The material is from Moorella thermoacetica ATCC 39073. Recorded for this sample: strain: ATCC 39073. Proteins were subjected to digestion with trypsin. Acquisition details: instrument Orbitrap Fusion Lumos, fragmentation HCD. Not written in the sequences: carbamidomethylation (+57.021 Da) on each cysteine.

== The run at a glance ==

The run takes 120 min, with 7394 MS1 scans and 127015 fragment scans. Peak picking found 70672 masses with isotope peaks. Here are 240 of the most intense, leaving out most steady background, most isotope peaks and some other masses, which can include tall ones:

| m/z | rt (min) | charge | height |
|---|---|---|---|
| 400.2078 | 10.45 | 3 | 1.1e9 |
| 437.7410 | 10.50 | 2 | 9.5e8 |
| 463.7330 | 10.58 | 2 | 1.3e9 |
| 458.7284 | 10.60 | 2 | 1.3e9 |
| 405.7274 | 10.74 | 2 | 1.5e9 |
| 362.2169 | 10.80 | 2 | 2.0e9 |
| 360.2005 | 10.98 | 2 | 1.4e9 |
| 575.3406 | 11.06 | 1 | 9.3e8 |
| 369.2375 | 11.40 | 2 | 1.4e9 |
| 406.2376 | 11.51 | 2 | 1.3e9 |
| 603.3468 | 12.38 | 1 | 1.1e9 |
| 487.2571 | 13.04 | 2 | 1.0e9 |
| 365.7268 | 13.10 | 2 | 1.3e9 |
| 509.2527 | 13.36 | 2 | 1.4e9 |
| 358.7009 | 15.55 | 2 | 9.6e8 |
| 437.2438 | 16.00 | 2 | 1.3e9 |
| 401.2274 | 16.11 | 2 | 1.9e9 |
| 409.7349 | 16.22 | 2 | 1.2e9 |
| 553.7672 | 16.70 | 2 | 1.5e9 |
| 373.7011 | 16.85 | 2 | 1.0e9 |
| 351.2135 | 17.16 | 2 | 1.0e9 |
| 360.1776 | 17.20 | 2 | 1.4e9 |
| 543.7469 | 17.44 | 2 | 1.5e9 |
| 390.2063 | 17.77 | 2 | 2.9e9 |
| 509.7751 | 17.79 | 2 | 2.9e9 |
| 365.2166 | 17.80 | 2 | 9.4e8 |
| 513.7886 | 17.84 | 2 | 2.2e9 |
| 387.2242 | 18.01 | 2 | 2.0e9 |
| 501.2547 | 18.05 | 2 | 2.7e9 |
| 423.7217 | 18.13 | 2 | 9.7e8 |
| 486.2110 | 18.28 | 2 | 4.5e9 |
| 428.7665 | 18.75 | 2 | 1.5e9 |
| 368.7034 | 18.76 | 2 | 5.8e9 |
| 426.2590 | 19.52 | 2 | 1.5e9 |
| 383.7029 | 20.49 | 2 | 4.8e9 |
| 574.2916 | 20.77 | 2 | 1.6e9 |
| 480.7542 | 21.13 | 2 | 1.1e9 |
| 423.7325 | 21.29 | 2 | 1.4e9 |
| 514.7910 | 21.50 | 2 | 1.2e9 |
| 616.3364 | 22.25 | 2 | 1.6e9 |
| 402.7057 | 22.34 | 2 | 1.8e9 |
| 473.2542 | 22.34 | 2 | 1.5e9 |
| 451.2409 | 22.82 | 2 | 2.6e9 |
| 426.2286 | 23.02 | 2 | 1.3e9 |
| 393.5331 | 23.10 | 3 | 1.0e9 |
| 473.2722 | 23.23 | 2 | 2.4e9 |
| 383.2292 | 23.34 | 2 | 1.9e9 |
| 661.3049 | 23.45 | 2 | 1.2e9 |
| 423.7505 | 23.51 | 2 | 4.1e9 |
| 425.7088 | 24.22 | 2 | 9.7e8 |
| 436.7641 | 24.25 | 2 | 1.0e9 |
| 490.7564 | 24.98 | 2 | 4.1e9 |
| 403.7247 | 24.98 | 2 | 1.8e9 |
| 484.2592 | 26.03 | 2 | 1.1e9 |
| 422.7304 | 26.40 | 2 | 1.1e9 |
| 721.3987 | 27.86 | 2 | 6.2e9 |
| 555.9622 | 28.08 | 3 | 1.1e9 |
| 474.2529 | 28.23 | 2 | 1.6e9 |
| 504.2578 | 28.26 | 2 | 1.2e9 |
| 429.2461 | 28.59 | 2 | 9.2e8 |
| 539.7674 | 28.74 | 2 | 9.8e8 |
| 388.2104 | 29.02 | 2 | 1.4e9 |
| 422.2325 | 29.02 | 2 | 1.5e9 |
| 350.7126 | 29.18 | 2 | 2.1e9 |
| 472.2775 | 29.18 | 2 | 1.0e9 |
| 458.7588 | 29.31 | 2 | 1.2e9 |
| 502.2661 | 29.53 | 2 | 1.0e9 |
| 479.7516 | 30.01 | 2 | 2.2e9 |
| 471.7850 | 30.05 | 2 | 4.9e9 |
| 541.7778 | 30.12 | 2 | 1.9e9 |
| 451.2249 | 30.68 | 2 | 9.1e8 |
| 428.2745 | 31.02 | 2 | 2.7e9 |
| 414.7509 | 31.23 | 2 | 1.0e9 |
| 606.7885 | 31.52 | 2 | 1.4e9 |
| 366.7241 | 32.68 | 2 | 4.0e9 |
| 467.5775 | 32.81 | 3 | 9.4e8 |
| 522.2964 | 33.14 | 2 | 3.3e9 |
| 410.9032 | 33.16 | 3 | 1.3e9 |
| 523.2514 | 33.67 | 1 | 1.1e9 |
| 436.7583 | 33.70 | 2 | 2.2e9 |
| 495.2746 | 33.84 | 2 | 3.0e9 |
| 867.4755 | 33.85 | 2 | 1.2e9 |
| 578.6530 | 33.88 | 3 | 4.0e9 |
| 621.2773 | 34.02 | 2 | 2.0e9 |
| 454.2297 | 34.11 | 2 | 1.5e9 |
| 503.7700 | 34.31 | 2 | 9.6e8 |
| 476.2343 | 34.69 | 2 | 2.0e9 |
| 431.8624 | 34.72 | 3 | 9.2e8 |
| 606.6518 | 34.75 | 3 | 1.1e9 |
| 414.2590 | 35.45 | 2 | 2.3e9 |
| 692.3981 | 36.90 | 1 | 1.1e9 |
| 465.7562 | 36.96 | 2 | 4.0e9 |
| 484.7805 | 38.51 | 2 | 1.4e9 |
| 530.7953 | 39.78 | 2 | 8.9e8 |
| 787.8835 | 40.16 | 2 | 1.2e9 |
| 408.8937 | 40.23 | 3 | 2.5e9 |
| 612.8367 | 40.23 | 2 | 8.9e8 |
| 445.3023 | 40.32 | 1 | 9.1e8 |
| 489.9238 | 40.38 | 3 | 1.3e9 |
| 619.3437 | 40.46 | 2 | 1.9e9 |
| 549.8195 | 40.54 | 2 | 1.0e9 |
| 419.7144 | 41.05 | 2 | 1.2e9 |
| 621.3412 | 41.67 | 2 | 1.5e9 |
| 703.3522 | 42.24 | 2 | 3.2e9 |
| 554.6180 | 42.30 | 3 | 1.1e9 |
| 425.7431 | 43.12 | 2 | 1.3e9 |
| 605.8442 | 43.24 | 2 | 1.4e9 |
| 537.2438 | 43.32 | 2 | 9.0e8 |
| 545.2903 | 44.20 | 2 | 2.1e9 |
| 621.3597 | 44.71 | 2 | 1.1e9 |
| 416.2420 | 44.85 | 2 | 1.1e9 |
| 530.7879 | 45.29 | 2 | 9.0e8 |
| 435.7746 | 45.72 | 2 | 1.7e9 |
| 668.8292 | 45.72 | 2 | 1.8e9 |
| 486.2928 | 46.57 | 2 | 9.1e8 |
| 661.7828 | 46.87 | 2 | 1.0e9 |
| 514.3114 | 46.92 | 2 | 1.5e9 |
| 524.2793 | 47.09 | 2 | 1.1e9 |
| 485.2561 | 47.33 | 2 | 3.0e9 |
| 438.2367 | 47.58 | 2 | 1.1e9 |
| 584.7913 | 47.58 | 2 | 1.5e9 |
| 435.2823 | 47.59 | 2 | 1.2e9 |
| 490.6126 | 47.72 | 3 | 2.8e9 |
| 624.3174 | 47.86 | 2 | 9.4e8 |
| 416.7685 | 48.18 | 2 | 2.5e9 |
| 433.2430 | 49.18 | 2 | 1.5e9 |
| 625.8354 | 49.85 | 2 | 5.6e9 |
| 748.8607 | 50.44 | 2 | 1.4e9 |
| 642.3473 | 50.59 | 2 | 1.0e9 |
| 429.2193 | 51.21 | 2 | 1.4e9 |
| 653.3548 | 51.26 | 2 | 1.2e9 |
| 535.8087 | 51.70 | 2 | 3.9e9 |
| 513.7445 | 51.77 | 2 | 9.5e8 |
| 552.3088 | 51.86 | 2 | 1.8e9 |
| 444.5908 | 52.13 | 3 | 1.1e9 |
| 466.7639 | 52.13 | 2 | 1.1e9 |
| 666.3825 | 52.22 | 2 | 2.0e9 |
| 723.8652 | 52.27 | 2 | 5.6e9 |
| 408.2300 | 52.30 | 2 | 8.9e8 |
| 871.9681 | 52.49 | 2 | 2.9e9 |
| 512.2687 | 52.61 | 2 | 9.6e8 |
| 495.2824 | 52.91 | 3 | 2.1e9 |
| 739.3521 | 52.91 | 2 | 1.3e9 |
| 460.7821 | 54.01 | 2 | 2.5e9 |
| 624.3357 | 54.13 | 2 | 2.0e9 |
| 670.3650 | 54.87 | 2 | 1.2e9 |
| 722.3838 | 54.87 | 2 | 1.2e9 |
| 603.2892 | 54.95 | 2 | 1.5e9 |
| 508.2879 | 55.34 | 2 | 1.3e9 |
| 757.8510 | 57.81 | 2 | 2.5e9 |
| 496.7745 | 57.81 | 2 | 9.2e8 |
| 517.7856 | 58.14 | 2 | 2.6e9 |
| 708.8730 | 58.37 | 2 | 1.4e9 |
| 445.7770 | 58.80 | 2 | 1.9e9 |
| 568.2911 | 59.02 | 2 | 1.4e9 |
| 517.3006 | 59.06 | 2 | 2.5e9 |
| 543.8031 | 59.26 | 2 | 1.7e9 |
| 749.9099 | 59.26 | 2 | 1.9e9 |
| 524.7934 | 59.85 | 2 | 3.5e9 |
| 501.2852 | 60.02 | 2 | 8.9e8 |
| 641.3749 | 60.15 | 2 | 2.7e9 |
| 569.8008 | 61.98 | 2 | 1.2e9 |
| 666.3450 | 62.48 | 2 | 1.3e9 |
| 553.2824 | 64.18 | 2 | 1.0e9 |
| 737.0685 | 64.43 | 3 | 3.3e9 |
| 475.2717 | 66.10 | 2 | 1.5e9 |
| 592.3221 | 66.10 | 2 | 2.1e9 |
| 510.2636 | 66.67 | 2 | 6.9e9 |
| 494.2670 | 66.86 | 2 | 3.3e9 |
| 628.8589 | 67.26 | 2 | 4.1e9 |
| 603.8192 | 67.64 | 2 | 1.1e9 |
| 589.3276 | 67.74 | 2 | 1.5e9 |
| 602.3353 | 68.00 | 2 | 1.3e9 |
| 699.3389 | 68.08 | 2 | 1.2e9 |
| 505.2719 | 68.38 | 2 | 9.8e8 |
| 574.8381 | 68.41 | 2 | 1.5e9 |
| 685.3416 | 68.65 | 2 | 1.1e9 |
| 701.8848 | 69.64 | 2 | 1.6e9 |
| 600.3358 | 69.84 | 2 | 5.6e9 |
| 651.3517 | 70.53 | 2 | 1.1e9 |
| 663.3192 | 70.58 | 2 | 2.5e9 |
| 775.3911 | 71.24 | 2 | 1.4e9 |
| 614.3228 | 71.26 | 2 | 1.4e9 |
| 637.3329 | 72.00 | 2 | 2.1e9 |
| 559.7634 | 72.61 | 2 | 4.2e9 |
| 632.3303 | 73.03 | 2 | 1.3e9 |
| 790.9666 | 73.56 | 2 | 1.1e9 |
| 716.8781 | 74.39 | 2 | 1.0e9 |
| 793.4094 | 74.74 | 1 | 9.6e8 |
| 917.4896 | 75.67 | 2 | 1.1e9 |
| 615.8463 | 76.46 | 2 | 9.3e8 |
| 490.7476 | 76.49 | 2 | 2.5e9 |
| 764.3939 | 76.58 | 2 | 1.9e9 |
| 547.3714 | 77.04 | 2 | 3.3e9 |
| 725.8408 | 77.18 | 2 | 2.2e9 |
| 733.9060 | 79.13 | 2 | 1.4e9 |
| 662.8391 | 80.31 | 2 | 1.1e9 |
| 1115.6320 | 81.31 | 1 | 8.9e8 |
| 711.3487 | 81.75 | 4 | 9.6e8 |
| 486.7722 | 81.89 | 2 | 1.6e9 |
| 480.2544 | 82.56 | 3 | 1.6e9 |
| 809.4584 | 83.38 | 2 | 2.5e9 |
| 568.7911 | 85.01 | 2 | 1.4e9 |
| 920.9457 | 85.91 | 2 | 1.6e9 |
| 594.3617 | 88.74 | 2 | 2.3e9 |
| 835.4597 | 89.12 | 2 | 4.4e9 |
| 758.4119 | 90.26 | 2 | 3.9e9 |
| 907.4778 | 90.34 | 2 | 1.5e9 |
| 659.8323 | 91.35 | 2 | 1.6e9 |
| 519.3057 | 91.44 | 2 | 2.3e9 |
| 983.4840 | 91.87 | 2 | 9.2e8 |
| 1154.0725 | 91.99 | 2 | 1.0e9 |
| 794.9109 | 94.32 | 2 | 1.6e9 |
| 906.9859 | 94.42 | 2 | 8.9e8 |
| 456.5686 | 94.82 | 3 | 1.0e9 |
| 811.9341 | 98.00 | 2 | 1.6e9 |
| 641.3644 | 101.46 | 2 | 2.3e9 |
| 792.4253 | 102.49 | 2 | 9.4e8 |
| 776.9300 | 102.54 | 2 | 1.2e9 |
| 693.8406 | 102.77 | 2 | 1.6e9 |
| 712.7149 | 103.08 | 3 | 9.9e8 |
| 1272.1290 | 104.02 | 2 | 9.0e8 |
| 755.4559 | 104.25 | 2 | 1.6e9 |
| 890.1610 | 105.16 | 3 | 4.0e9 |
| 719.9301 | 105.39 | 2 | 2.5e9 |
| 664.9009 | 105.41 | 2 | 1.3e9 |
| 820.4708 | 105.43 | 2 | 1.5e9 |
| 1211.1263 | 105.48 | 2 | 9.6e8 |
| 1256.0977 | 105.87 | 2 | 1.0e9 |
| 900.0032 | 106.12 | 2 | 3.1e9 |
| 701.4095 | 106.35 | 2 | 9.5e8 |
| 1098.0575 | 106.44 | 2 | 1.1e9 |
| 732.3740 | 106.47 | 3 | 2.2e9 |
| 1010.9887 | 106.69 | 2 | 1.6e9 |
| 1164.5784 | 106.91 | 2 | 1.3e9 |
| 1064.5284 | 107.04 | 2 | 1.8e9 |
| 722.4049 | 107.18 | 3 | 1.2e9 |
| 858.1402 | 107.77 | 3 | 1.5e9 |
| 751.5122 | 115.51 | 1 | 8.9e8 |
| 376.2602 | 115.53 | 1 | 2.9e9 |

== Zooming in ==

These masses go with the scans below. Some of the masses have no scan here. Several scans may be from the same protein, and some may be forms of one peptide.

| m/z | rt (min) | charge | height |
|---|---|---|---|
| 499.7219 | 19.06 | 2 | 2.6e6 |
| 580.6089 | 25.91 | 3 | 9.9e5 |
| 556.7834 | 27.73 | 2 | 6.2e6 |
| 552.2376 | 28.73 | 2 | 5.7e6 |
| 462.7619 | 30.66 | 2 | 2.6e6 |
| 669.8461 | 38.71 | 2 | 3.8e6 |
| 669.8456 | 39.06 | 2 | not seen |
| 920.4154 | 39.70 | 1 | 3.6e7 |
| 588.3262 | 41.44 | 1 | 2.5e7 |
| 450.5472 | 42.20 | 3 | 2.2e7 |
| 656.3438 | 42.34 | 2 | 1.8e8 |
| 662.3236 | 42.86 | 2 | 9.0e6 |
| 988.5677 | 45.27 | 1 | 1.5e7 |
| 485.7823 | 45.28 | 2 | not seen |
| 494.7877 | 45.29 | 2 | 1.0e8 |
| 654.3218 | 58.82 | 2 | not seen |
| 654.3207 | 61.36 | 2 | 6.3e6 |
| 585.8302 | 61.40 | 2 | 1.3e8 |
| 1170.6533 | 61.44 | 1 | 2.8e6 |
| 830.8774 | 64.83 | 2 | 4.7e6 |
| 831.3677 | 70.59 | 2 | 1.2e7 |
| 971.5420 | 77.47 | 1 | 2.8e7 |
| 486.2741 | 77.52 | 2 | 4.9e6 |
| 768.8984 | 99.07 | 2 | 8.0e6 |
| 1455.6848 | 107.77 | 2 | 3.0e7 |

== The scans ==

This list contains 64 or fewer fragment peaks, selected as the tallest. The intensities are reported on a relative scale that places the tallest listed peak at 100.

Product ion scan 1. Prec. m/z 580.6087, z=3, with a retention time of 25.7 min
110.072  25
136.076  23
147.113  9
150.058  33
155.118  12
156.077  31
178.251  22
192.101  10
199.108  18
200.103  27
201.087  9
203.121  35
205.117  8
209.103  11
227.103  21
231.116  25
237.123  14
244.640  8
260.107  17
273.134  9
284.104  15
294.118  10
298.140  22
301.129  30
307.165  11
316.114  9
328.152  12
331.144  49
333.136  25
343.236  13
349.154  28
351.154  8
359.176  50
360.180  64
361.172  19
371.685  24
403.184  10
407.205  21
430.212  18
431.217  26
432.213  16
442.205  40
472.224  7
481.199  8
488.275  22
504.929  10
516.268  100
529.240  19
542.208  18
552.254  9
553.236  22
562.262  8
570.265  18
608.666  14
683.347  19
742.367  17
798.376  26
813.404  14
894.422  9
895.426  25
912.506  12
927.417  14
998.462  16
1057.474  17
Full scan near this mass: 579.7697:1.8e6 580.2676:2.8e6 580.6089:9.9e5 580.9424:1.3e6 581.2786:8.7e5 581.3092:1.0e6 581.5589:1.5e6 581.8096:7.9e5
What it could be: no confident match

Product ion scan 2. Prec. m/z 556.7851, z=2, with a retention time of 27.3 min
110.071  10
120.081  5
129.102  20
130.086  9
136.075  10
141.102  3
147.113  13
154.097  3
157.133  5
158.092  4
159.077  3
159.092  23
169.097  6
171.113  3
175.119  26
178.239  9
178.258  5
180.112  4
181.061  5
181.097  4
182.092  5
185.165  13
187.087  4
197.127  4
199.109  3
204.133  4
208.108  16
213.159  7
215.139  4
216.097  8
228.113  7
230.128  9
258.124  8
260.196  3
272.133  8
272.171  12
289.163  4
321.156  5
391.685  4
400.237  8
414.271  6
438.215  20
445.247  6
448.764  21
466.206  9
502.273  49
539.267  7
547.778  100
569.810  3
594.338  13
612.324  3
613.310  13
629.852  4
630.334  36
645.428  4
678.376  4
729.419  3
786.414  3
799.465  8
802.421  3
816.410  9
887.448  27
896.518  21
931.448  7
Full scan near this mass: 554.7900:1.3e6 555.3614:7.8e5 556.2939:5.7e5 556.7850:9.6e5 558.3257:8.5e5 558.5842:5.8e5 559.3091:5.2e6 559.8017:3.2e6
What it could be:
1. QPAWQGGVNR [0.99]
Protein: Cytosine permease (codB, A0AAC9MTG5, Neomoorella thermoacetica)
Ion assignments:
PA-CO internal: 141.102
y1-NH3: 158.092
Imm-W: 159.092
PA internal: 169.097
y1: 175.119
b2-H2O: 208.108
AW-CO internal: 230.128
AW internal: 258.124
y2-NH3: 272.133
y2: 289.163
y4: 445.247
b4-NH3: 466.206
y5: 502.273
precursor-H2O++: 547.778
y6-NH3: 613.310
y6: 630.334
y7: 816.410
y8: 887.448

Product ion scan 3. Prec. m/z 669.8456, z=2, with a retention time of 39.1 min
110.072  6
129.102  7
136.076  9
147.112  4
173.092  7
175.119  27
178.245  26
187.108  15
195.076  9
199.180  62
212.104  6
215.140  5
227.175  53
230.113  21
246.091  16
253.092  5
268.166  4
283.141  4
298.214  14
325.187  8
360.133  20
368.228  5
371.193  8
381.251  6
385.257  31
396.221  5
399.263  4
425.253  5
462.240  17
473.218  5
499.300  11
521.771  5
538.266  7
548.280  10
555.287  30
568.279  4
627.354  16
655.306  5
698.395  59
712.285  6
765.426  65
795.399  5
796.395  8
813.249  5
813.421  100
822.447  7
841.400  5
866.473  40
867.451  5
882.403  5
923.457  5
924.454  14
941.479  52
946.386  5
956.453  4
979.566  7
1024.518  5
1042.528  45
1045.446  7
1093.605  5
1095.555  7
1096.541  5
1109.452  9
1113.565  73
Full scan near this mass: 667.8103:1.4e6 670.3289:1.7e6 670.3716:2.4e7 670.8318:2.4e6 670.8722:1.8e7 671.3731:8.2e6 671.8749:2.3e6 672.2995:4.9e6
What it could be:
1. MNNITPIPPGER [0.99]
Protein: Cytosine permease (codB, A0AAC9MTG5, Neomoorella thermoacetica)
Ion assignments:
y1: 175.119
b2: 246.091
b3: 360.133
b4: 473.218
y5-NH3: 538.266
y5: 555.287
y7: 765.426
y8: 866.473
y9: 979.566
y10: 1093.605

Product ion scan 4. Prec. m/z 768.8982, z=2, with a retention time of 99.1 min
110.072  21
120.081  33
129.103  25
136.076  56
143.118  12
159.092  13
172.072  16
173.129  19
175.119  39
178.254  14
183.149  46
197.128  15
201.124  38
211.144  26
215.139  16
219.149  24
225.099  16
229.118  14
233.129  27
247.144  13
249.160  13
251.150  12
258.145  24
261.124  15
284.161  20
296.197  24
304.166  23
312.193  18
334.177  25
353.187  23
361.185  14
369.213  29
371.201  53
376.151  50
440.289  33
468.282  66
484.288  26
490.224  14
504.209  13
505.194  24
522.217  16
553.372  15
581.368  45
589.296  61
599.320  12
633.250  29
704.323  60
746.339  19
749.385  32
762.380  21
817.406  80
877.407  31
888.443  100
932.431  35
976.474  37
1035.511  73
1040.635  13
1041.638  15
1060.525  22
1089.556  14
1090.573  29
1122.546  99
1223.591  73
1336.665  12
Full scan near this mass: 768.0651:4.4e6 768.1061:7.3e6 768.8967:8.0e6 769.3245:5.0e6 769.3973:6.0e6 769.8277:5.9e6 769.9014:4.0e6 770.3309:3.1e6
What it could be:
1. LSLTSFAIDVEADR [0.99]
Protein: OsmC-like protein (Moth_1486, Q2RIE4)
Ion assignments:
Imm-F: 120.081
a2: 173.129
y1: 175.119
b2: 201.124
b3-H2O: 296.197
y3: 361.185
y4: 490.224
y5: 589.296
y6: 704.323
y7: 817.406
y8: 888.443
y9: 1035.511
y10: 1122.546
y11: 1223.591
y12: 1336.665

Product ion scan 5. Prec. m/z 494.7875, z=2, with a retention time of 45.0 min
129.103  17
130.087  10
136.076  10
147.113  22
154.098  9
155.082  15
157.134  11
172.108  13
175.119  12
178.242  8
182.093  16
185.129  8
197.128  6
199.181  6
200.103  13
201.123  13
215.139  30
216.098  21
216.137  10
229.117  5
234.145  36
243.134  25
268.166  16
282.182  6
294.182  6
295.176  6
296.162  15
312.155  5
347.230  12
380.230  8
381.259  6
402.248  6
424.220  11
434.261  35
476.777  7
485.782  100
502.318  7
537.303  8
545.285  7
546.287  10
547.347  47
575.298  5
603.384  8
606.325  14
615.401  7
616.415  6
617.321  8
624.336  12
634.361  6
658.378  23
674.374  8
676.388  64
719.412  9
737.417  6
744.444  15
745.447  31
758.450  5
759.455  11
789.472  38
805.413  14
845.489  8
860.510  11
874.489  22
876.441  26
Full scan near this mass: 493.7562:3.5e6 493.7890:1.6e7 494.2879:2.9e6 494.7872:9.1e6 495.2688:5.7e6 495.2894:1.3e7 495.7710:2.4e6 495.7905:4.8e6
What it could be:
1. QAIELSLSK [0.99]
Protein: OsmC-like protein (Moth_1486, Q2RIE4)
Ion assignments:
y1-H2O: 129.103
y1-NH3: 130.087
y1: 147.113
AI-CO internal: 157.134
a2: 172.108
b2-H2O: 182.093
AI internal: 185.129
b2: 200.103
LS internal: 201.123
IE-CO internal: 215.139
y2-H2O: 216.137
y2: 234.145
IE internal: 243.134
b3-H2O: 295.176
b3-NH3: 296.162
y3: 347.230
b4-H2O: 424.220
y4: 434.261
precursor-H2O++: 485.782
b5-H2O: 537.303
y5: 547.347
b6-H2O: 624.336
y6-H2O: 658.378
y6: 676.388
b7-H2O: 737.417
y7: 789.472
y8: 860.510

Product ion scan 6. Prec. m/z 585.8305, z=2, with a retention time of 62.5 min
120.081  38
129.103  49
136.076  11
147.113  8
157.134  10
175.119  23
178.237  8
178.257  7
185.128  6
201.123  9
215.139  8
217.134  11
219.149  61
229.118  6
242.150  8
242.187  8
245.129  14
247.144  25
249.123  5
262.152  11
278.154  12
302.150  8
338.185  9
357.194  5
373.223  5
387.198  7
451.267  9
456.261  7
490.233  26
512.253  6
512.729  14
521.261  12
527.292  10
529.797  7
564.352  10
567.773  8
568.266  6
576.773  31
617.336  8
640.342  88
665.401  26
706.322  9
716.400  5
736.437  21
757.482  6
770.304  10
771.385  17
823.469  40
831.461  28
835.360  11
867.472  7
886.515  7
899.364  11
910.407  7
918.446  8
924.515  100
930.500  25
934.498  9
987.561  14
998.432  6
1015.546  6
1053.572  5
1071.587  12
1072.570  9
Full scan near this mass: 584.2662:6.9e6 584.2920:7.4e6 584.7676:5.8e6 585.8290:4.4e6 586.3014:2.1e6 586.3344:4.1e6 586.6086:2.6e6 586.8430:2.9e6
What it could be:
1. VFTSATLIYR [0.99]
Protein: OsmC-like protein (Moth_1486, Q2RIE4)
Ion assignments:
Imm-F: 120.081
Imm-Y: 136.076
y1: 175.119
a2: 219.149
b2: 247.144
y2: 338.185
y3: 451.267
y9-H2O++: 527.292
y4: 564.352
y5: 665.401
y6: 736.437
y7: 823.469
y8: 924.515
y9-H2O: 1053.572
y9: 1071.587

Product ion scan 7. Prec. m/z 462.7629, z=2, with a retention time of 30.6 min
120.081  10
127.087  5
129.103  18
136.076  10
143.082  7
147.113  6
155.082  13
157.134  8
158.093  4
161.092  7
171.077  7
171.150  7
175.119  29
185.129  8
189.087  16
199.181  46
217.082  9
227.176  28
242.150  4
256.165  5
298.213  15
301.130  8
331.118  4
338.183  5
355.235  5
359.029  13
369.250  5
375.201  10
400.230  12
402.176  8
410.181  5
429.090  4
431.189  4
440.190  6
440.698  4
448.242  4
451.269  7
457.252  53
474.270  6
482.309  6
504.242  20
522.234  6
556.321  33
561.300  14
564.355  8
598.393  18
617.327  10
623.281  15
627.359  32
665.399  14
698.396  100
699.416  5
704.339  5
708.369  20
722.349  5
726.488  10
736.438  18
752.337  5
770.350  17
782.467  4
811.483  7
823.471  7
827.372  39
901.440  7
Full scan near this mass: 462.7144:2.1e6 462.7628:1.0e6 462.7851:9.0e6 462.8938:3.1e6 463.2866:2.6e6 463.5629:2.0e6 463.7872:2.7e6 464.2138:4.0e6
Compared with scan 6, the neutral mass is about 246.14 Da lighter. Recurring here: scan 6's y1, y2, y3, y4, y5, y6 and y7.
What it could be:
1. TSATLIYR [0.99]
Protein: OsmC-like protein (Moth_1486, Q2RIE4)
Ion assignments:
Imm-Y: 136.076
y1-NH3: 158.093
a2: 161.092
b2-H2O: 171.077
y1: 175.119
b2: 189.087
y2: 338.183
y3: 451.269
y4: 564.355
y5: 665.399
y6: 736.438
y7: 823.471

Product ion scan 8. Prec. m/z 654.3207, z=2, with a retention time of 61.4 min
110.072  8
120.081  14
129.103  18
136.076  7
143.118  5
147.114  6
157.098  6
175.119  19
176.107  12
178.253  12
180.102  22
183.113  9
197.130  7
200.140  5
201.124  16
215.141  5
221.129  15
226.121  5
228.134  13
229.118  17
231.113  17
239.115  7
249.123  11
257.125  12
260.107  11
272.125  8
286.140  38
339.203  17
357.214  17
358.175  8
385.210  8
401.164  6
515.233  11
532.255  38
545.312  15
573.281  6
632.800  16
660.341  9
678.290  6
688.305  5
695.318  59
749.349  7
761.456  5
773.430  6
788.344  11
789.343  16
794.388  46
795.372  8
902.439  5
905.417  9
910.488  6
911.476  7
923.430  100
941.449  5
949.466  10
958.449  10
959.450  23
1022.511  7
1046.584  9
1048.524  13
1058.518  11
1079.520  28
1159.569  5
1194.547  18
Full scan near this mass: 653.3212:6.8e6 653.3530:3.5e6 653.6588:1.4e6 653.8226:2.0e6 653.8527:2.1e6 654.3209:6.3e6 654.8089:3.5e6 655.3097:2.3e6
What it could be:
1. MQVTVTWEGEK [0.90]
Protein: OsmC-like protein (Moth_1486, Q2RIE4)
Ion assignments:
y1-H2O: 129.103
y1: 147.114
b2: 260.107
b6: 660.341
y6: 749.349
y8: 949.466
y10-NH3: 1159.569

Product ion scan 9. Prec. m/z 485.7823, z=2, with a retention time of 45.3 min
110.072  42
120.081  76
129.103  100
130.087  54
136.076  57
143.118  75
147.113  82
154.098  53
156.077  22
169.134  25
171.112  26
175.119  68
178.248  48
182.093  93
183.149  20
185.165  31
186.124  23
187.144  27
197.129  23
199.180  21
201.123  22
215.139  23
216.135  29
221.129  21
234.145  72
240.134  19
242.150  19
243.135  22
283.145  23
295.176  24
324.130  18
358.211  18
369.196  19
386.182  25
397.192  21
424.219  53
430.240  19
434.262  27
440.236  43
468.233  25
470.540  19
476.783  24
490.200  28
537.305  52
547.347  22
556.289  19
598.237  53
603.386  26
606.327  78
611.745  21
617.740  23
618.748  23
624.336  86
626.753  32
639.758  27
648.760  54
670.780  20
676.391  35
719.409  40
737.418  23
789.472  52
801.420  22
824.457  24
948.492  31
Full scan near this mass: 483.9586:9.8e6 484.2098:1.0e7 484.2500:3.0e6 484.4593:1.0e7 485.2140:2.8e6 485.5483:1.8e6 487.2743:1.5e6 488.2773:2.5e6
What it could be: none found

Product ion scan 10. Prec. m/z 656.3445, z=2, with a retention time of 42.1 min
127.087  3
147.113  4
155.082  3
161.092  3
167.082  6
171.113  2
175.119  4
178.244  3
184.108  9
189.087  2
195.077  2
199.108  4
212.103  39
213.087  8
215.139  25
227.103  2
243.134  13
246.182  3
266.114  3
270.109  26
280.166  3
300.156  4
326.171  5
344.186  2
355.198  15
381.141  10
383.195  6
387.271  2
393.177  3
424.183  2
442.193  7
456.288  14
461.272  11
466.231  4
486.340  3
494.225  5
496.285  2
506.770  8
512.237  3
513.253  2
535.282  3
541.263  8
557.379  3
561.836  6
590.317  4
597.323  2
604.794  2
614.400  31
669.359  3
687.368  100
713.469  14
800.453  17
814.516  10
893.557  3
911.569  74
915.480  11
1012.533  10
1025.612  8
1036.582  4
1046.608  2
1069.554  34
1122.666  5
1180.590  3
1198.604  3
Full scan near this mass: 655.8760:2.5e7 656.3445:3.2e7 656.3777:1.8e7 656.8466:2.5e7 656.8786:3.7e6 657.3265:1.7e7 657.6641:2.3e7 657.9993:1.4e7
What it could be:
1. LEGPDLPESQVK [0.99]
Protein: OsmC-like protein (Moth_1486, Q2RIE4)
Ion assignments:
GP-CO internal: 127.087
y1: 147.113
GP internal: 155.082
PE-CO internal: 199.108
PD internal: 213.087
a2: 215.139
PE internal: 227.103
b2: 243.134
y2: 246.182
GPD internal: 270.109
b3: 300.156
PDL internal: 326.171
y6++: 344.186
GPDL internal: 383.195
PESQ internal: 442.193
y4: 461.272
b5-H2O: 494.225
y9++: 506.770
b5: 512.237
y10++: 535.282
PESQV internal: 541.263
y5: 590.317
y6-H2O: 669.359
y6: 687.368
y7: 800.453
y8: 915.480
y9: 1012.533
y10: 1069.554
y11-H2O: 1180.590
y11: 1198.604
Probably mixed in: TSPNPTVGAVIVR, 2+, precursor 655.88. Ions: y1 175.119, b2 189.087, y3 387.271, y4 486.340, y5 557.379, y6 614.400, y7 713.469, y8 814.516, y9 911.569, y10 1025.612, y11 1122.666

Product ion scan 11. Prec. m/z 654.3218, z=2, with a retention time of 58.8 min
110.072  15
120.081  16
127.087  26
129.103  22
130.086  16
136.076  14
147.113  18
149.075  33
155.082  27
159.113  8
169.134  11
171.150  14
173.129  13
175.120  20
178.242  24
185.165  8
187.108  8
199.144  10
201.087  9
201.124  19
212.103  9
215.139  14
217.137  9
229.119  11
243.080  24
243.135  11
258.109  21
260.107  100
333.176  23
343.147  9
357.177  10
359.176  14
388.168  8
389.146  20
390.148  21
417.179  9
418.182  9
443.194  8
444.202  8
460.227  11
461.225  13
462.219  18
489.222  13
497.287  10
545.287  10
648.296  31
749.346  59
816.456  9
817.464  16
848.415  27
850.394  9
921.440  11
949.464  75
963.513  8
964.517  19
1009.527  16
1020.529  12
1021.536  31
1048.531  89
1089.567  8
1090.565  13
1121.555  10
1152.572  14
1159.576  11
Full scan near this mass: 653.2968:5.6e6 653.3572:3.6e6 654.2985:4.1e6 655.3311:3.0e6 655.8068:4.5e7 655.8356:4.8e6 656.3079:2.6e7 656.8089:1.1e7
The same precursor as scan 8, but 3 min earlier. Recurring here: scan 8's b2, y1, y6 and y8.
What it could be:
1. MQVTVTWEGEK [0.99]
Protein: OsmC-like protein (Moth_1486, Q2RIE4)
Ion assignments:
y1-H2O: 129.103
y1-NH3: 130.086
y1: 147.113
VT-CO internal: 173.129
VT internal: 201.124
b2-NH3: 243.080
b2: 260.107
y3: 333.176
b3: 359.176
TWE internal: 417.179
b4-NH3: 443.194
b4: 460.227
y4: 462.219
y5: 648.296
y6: 749.346
y7: 848.415
y8: 949.464
y9: 1048.531

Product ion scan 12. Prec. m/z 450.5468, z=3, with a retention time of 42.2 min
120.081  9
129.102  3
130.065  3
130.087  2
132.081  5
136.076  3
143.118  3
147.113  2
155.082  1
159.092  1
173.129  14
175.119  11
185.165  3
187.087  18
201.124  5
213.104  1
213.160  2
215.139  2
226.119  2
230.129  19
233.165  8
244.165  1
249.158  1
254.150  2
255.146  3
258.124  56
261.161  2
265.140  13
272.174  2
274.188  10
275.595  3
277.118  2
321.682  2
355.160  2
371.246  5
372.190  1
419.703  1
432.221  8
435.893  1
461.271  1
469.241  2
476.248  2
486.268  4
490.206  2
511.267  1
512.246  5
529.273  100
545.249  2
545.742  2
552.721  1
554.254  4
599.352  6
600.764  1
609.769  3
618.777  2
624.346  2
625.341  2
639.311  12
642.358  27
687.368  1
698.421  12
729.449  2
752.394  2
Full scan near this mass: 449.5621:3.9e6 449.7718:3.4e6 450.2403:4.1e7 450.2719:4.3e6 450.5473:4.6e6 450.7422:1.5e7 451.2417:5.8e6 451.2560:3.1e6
What it could be:
1. LEGPDLPESQVK with a calcium ion in place of two protons (+37.947 Da) (unlocalised) [0.40]
2. anything else [0.60]
Protein: OsmC-like protein (Moth_1486, Q2RIE4), if the peptide is right
Ion assignments:
y1-H2O: 129.102
y1-NH3: 130.087
y1: 147.113
a2: 215.139
y4: 461.271
y10-H2O++: 545.249
y10-NH3++: 545.742
y10++: 554.254
y11-H2O++: 609.769
y11++: 618.777
y6: 687.368

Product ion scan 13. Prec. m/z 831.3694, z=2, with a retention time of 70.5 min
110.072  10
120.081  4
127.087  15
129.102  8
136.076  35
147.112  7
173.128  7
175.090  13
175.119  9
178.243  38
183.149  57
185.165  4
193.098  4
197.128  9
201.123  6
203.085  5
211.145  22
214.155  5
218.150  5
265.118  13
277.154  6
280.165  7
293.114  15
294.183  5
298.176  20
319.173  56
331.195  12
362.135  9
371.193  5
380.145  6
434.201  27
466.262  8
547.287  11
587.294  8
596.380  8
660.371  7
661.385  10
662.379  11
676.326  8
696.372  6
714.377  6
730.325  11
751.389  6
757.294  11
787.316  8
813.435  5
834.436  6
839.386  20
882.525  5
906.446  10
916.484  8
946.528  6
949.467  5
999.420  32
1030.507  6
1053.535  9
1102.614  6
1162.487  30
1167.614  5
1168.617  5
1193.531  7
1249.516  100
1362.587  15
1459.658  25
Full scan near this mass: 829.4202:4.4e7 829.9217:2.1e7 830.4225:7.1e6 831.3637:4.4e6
What it could be:
1. AMPISYCYEIN(+0.98)GSR [0.99]
Protein: OsmC-like protein (Moth_1486, Q2RIE4)
Ion assignments:
Imm-Y: 136.076
IS-CO internal: 173.128
a2: 175.090
y1: 175.119
PI-CO internal: 183.149
IS internal: 201.123
b2: 203.085
PI internal: 211.145
YE-CO internal: 265.118
PIS-H2O internal: 280.165
YE internal: 293.114
PIS internal: 298.176
y3: 319.173
y4: 434.201
y5: 547.287
y6: 676.326
y12++: 730.325
y7: 839.386
y8: 999.420
y9: 1162.487
y10: 1249.516
y11: 1362.587
y12: 1459.658

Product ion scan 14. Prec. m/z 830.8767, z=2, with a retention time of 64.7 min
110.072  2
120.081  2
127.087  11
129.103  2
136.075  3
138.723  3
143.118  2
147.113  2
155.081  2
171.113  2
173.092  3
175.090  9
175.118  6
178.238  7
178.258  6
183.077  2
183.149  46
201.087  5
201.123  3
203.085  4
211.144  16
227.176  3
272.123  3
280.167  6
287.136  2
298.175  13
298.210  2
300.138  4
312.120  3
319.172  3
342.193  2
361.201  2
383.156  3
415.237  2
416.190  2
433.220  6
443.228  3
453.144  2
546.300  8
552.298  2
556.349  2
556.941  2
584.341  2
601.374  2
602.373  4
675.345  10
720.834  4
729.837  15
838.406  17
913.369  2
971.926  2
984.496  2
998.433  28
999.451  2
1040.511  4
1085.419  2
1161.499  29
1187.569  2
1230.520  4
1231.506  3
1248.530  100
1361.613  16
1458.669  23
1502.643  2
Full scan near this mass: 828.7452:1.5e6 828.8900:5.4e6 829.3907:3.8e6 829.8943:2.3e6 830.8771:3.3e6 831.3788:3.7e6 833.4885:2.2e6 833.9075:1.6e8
Relative to scan 13, the neutral mass is about 0.99 Da lighter. The peaks in common include that scan's b2, y1 and y3. Moved by the same mass: scan 13's y4 to 433.220, y5 to 546.300, y6 to 675.345, y7 to 838.406, y8 to 998.433.
What it could be:
1. AMPISYCYEINGSR [0.99]
Protein: OsmC-like protein (Moth_1486, Q2RIE4)
Ion assignments:
Imm-Y: 136.075
a2: 175.090
y1: 175.118
PI-CO internal: 183.149
IS internal: 201.123
b2: 203.085
PI internal: 211.144
PIS-H2O internal: 280.167
PIS internal: 298.175
b3: 300.138
y3: 319.172
y4-NH3: 416.190
y4: 433.220
CYE internal: 453.144
y5: 546.300
y6: 675.345
y12-H2O++: 720.834
y12++: 729.837
y7: 838.406
y8: 998.433
y9: 1161.499
y10-H2O: 1230.520
y10-NH3: 1231.506
y10: 1248.530
y11: 1361.613
y12: 1458.669

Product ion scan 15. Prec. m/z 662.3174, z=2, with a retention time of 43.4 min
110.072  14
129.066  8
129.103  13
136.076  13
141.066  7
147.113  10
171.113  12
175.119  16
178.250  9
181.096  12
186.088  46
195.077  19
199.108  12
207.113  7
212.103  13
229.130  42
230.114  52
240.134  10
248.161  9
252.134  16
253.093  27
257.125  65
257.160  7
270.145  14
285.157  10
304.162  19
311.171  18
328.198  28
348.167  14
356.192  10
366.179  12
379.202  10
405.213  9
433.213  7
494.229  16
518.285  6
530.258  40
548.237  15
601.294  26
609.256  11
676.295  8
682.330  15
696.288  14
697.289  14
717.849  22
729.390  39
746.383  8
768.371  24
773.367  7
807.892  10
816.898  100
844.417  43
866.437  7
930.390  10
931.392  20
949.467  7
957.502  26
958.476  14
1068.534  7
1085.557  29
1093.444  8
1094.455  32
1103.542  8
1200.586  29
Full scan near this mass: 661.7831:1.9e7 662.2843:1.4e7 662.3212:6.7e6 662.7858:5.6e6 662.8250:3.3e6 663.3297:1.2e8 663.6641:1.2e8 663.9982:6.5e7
What it could be:
1. M(+15.99)QVTVTWEGEK [0.60]
2. anything else [0.40]
Protein: OsmC-like protein (Moth_1486, Q2RIE4), if the peptide is right
Ion assignments:
y1-H2O: 129.103
y1: 147.113
b2-CH4SO: 212.103
b3-CH4SO: 311.171
y6-H2O++: 366.179
b7-H2O: 844.417
y8: 949.467
Probably mixed in: TQYSFSDDMTK, 2+, precursor 661.78. Ions: b2 230.114, y2 248.161, y3 379.202, y4 494.229, y5 609.256, y6 696.288, y8 930.390, y9 1093.444

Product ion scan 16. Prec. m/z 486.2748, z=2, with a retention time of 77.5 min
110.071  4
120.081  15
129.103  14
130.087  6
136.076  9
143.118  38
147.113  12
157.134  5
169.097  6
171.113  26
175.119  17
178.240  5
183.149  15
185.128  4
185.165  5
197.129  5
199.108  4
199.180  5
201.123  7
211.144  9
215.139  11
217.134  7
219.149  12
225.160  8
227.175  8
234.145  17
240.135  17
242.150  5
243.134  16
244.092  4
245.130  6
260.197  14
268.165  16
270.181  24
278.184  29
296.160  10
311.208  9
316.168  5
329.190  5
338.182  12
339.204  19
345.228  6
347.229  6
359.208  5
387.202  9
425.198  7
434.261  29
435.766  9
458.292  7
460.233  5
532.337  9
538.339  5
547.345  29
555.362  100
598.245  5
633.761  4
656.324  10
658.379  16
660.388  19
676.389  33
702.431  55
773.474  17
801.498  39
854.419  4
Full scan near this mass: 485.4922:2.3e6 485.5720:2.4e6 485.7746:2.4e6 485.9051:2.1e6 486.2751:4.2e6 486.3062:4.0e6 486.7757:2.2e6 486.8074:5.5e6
Against scan 5, this peptide measures about 17.03 Da lighter. The peaks in common include that scan's y1, y2, y3, y4, y5 and y6.
What it could be:
1. (-17.03)-QAIELSLSK [0.99]
Protein: OsmC-like protein (Moth_1486, Q2RIE4)
Ion assignments:
y1-H2O: 129.103
y1-NH3: 130.087
y1: 147.113
y2: 234.145
a3: 268.165
b3: 296.160
y3: 347.229
y4: 434.261
y5: 547.345
y6-H2O: 658.379
y6: 676.389
Probably mixed in: GIVFPLVAR, 2+, precursor 486.31. Ions: b2 171.113, y1 175.119, b3 270.181, y5 555.362, y6 702.431, y7 801.498

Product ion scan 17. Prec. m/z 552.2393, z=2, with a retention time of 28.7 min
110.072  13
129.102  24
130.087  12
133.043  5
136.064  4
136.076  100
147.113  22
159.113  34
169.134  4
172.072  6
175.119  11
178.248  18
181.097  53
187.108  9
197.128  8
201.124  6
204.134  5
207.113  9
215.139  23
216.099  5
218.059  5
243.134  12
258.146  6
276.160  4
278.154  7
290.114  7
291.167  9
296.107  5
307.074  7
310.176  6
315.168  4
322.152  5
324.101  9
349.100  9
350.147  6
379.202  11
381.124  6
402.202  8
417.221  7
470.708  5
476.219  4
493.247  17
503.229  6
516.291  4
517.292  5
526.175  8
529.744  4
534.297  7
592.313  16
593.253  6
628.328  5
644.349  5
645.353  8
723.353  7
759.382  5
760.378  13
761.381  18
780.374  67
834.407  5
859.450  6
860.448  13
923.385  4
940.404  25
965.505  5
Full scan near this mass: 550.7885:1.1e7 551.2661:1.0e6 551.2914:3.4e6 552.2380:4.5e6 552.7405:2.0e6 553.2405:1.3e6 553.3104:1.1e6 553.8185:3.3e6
What it could be:
1. YCGMVNTMK [0.99]
Protein: OsmC-like protein (Moth_1486, Q2RIE4)
Ion assignments:
y1-H2O: 129.102
y1-NH3: 130.087
Imm-C(cam): 133.043
Imm-Y: 136.076
y1: 147.113
NT internal: 216.099
CG internal: 218.059
y2: 278.154
a2: 296.107
VNT internal: 315.168
b2: 324.101
CGM internal: 349.100
y3: 379.202
b3: 381.124
y8++: 470.708
y4-NH3: 476.219
y4: 493.247
y5: 592.313
y6: 723.353
y7: 780.374
y8-NH3: 923.385
y8: 940.404

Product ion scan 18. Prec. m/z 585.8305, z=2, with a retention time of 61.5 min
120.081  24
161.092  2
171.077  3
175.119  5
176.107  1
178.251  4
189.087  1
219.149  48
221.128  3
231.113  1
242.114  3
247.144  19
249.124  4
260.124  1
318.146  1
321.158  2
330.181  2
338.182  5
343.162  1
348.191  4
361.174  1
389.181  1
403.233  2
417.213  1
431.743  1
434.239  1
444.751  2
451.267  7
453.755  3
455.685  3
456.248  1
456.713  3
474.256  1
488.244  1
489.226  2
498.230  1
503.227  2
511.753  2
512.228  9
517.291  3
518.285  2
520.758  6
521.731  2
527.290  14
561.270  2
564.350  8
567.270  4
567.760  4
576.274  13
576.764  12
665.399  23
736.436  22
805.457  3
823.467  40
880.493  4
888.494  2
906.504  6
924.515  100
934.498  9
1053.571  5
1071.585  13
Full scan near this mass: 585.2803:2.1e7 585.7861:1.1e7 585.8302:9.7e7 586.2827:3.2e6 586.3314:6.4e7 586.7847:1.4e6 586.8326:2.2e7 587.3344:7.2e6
Same precursor as scan 6. The peaks in common include scan 6's y2, y3, y4, y5, y6, y7, y8 and y9.
What it could be:
1. VFTSATLIYR [0.99]
Protein: OsmC-like protein (Moth_1486, Q2RIE4)
Ion assignments:
Imm-F: 120.081
TS-CO internal: 161.092
TS-H2O internal: 171.077
y1: 175.119
TS internal: 189.087
a2: 219.149
FT-CO internal: 221.128
FT-H2O internal: 231.113
TSA-H2O internal: 242.114
b2: 247.144
FT internal: 249.124
TSA internal: 260.124
y2-NH3: 321.158
b3-H2O: 330.181
y2: 338.182
b3: 348.191
TSAT internal: 361.174
y7-H2O++: 403.233
b4-H2O: 417.213
y3-NH3: 434.239
y3: 451.267
y8-H2O++: 453.755
y9-H2O++: 527.290
y4: 564.350
y5: 665.399
y6: 736.436
y7-H2O: 805.457
y7: 823.467
y8-H2O: 906.504
y8: 924.515
y9-H2O: 1053.571
y9: 1071.585

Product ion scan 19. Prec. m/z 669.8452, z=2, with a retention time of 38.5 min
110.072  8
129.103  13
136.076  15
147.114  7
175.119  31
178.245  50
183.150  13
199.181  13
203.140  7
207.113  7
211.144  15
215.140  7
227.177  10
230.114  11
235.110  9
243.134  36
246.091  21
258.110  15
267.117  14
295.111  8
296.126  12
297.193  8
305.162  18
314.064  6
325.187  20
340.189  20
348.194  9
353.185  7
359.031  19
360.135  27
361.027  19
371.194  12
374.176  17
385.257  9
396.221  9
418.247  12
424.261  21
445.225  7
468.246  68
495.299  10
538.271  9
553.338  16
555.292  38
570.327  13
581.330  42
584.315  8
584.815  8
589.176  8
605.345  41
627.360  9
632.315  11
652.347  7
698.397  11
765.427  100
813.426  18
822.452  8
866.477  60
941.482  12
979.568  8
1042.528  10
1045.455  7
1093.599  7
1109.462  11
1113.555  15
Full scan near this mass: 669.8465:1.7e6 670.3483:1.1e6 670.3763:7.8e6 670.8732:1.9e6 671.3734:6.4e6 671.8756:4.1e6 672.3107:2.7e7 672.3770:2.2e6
The same precursor as scan 3. Recurring here: that scan's b2, b3, y1, y5, y7, y8, y9 and y10.
What it could be:
1. MNNITPIPPGER [0.99]
Protein: Cytosine permease (codB, A0AAC9MTG5, Neomoorella thermoacetica)
Ion assignments:
y1: 175.119
b2: 246.091
b3: 360.135
y5-NH3: 538.271
y5: 555.292
y7: 765.427
y8: 866.477
y9: 979.568
y10: 1093.599

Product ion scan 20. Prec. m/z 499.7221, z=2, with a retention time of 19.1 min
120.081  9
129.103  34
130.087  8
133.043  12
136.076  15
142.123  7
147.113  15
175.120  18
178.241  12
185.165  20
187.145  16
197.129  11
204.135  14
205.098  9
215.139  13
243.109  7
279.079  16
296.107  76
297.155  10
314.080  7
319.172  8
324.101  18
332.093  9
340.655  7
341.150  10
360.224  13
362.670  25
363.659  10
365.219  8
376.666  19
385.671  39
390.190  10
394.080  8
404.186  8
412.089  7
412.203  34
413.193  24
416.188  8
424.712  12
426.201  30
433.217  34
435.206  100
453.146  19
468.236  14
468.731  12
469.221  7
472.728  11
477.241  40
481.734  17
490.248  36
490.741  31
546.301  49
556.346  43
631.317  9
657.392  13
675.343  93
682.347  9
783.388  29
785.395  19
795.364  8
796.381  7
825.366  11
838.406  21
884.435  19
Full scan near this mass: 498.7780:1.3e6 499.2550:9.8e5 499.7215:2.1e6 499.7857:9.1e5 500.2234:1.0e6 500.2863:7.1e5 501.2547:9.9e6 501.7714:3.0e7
Against scan 14, the neutral mass is about 662.31 Da lighter. The peaks in common include scan 14's y1, y3, y4, y5, y6 and y7.
What it could be:
1. CYEINGSR [0.99]
Protein: OsmC-like protein (Moth_1486, Q2RIE4)
Ion assignments:
a1: 133.043
Imm-Y: 136.076
y1: 175.120
a2: 296.107
y3: 319.172
b2: 324.101
y4-NH3: 416.188
y4: 433.217
b3: 453.146
y5: 546.301
y6: 675.343
y7: 838.406

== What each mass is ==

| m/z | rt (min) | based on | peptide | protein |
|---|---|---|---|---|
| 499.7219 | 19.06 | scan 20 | CYEINGSR | OsmC-like protein (Q2RIE4) |
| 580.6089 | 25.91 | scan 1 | unlabelled | - |
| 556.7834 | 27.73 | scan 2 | QPAWQGGVNR | codB |
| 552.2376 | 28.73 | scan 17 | YCGMVNTMK | OsmC-like protein (Q2RIE4) |
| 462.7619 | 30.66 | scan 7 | TSATLIYR | OsmC-like protein (Q2RIE4) |
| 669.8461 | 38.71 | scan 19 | MNNITPIPPGER | codB |
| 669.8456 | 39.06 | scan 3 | MNNITPIPPGER | codB |
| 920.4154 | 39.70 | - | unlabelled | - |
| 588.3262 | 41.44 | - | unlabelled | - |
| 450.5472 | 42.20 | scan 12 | LEGPDLPESQVK with a calcium ion in place of two protons (+37.947 Da) (unlocalised) (only a guess) | OsmC-like protein (Q2RIE4), if the peptide is right |
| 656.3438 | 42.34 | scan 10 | LEGPDLPESQVK | OsmC-like protein (Q2RIE4) |
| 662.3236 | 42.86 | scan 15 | M(+15.99)QVTVTWEGEK (uncertain) | OsmC-like protein (Q2RIE4), if the peptide is right |
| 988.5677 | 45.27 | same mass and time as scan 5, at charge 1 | QAIELSLSK | OsmC-like protein (Q2RIE4) |
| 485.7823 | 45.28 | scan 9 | unlabelled | - |
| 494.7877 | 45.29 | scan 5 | QAIELSLSK | OsmC-like protein (Q2RIE4) |
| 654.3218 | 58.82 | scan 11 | MQVTVTWEGEK | OsmC-like protein (Q2RIE4) |
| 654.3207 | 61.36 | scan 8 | MQVTVTWEGEK | OsmC-like protein (Q2RIE4) |
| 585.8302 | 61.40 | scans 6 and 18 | VFTSATLIYR | OsmC-like protein (Q2RIE4) |
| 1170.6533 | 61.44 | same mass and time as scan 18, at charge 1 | VFTSATLIYR | OsmC-like protein (Q2RIE4) |
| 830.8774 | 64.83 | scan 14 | AMPISYCYEINGSR | OsmC-like protein (Q2RIE4) |
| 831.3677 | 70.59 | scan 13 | AMPISYCYEIN(+0.98)GSR | OsmC-like protein (Q2RIE4) |
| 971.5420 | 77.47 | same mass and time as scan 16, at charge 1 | (-17.03)-QAIELSLSK | OsmC-like protein (Q2RIE4) |
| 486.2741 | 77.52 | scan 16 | (-17.03)-QAIELSLSK | OsmC-like protein (Q2RIE4) |
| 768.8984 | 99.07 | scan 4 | LSLTSFAIDVEADR | OsmC-like protein (Q2RIE4) |
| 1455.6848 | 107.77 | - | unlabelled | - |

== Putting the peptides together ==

- Scans 2, 3 and 19: 2 peptides of Cytosine permease (codB, A0AAC9MTG5, Neomoorella thermoacetica). These scans cover residues 1-12 and 417-426 of its 431 residues.
- Scans 4, 5, 6, 7, 8, 10, 11, 13, 14, 16, 17, 18 and 20: 9 peptides of OsmC-like protein (Moth_1486, Q2RIE4). These scans cover residues 1-11, 66-79, 86-125 and 127-140 of its 147 residues. Scans 12 and 15 may belong here too.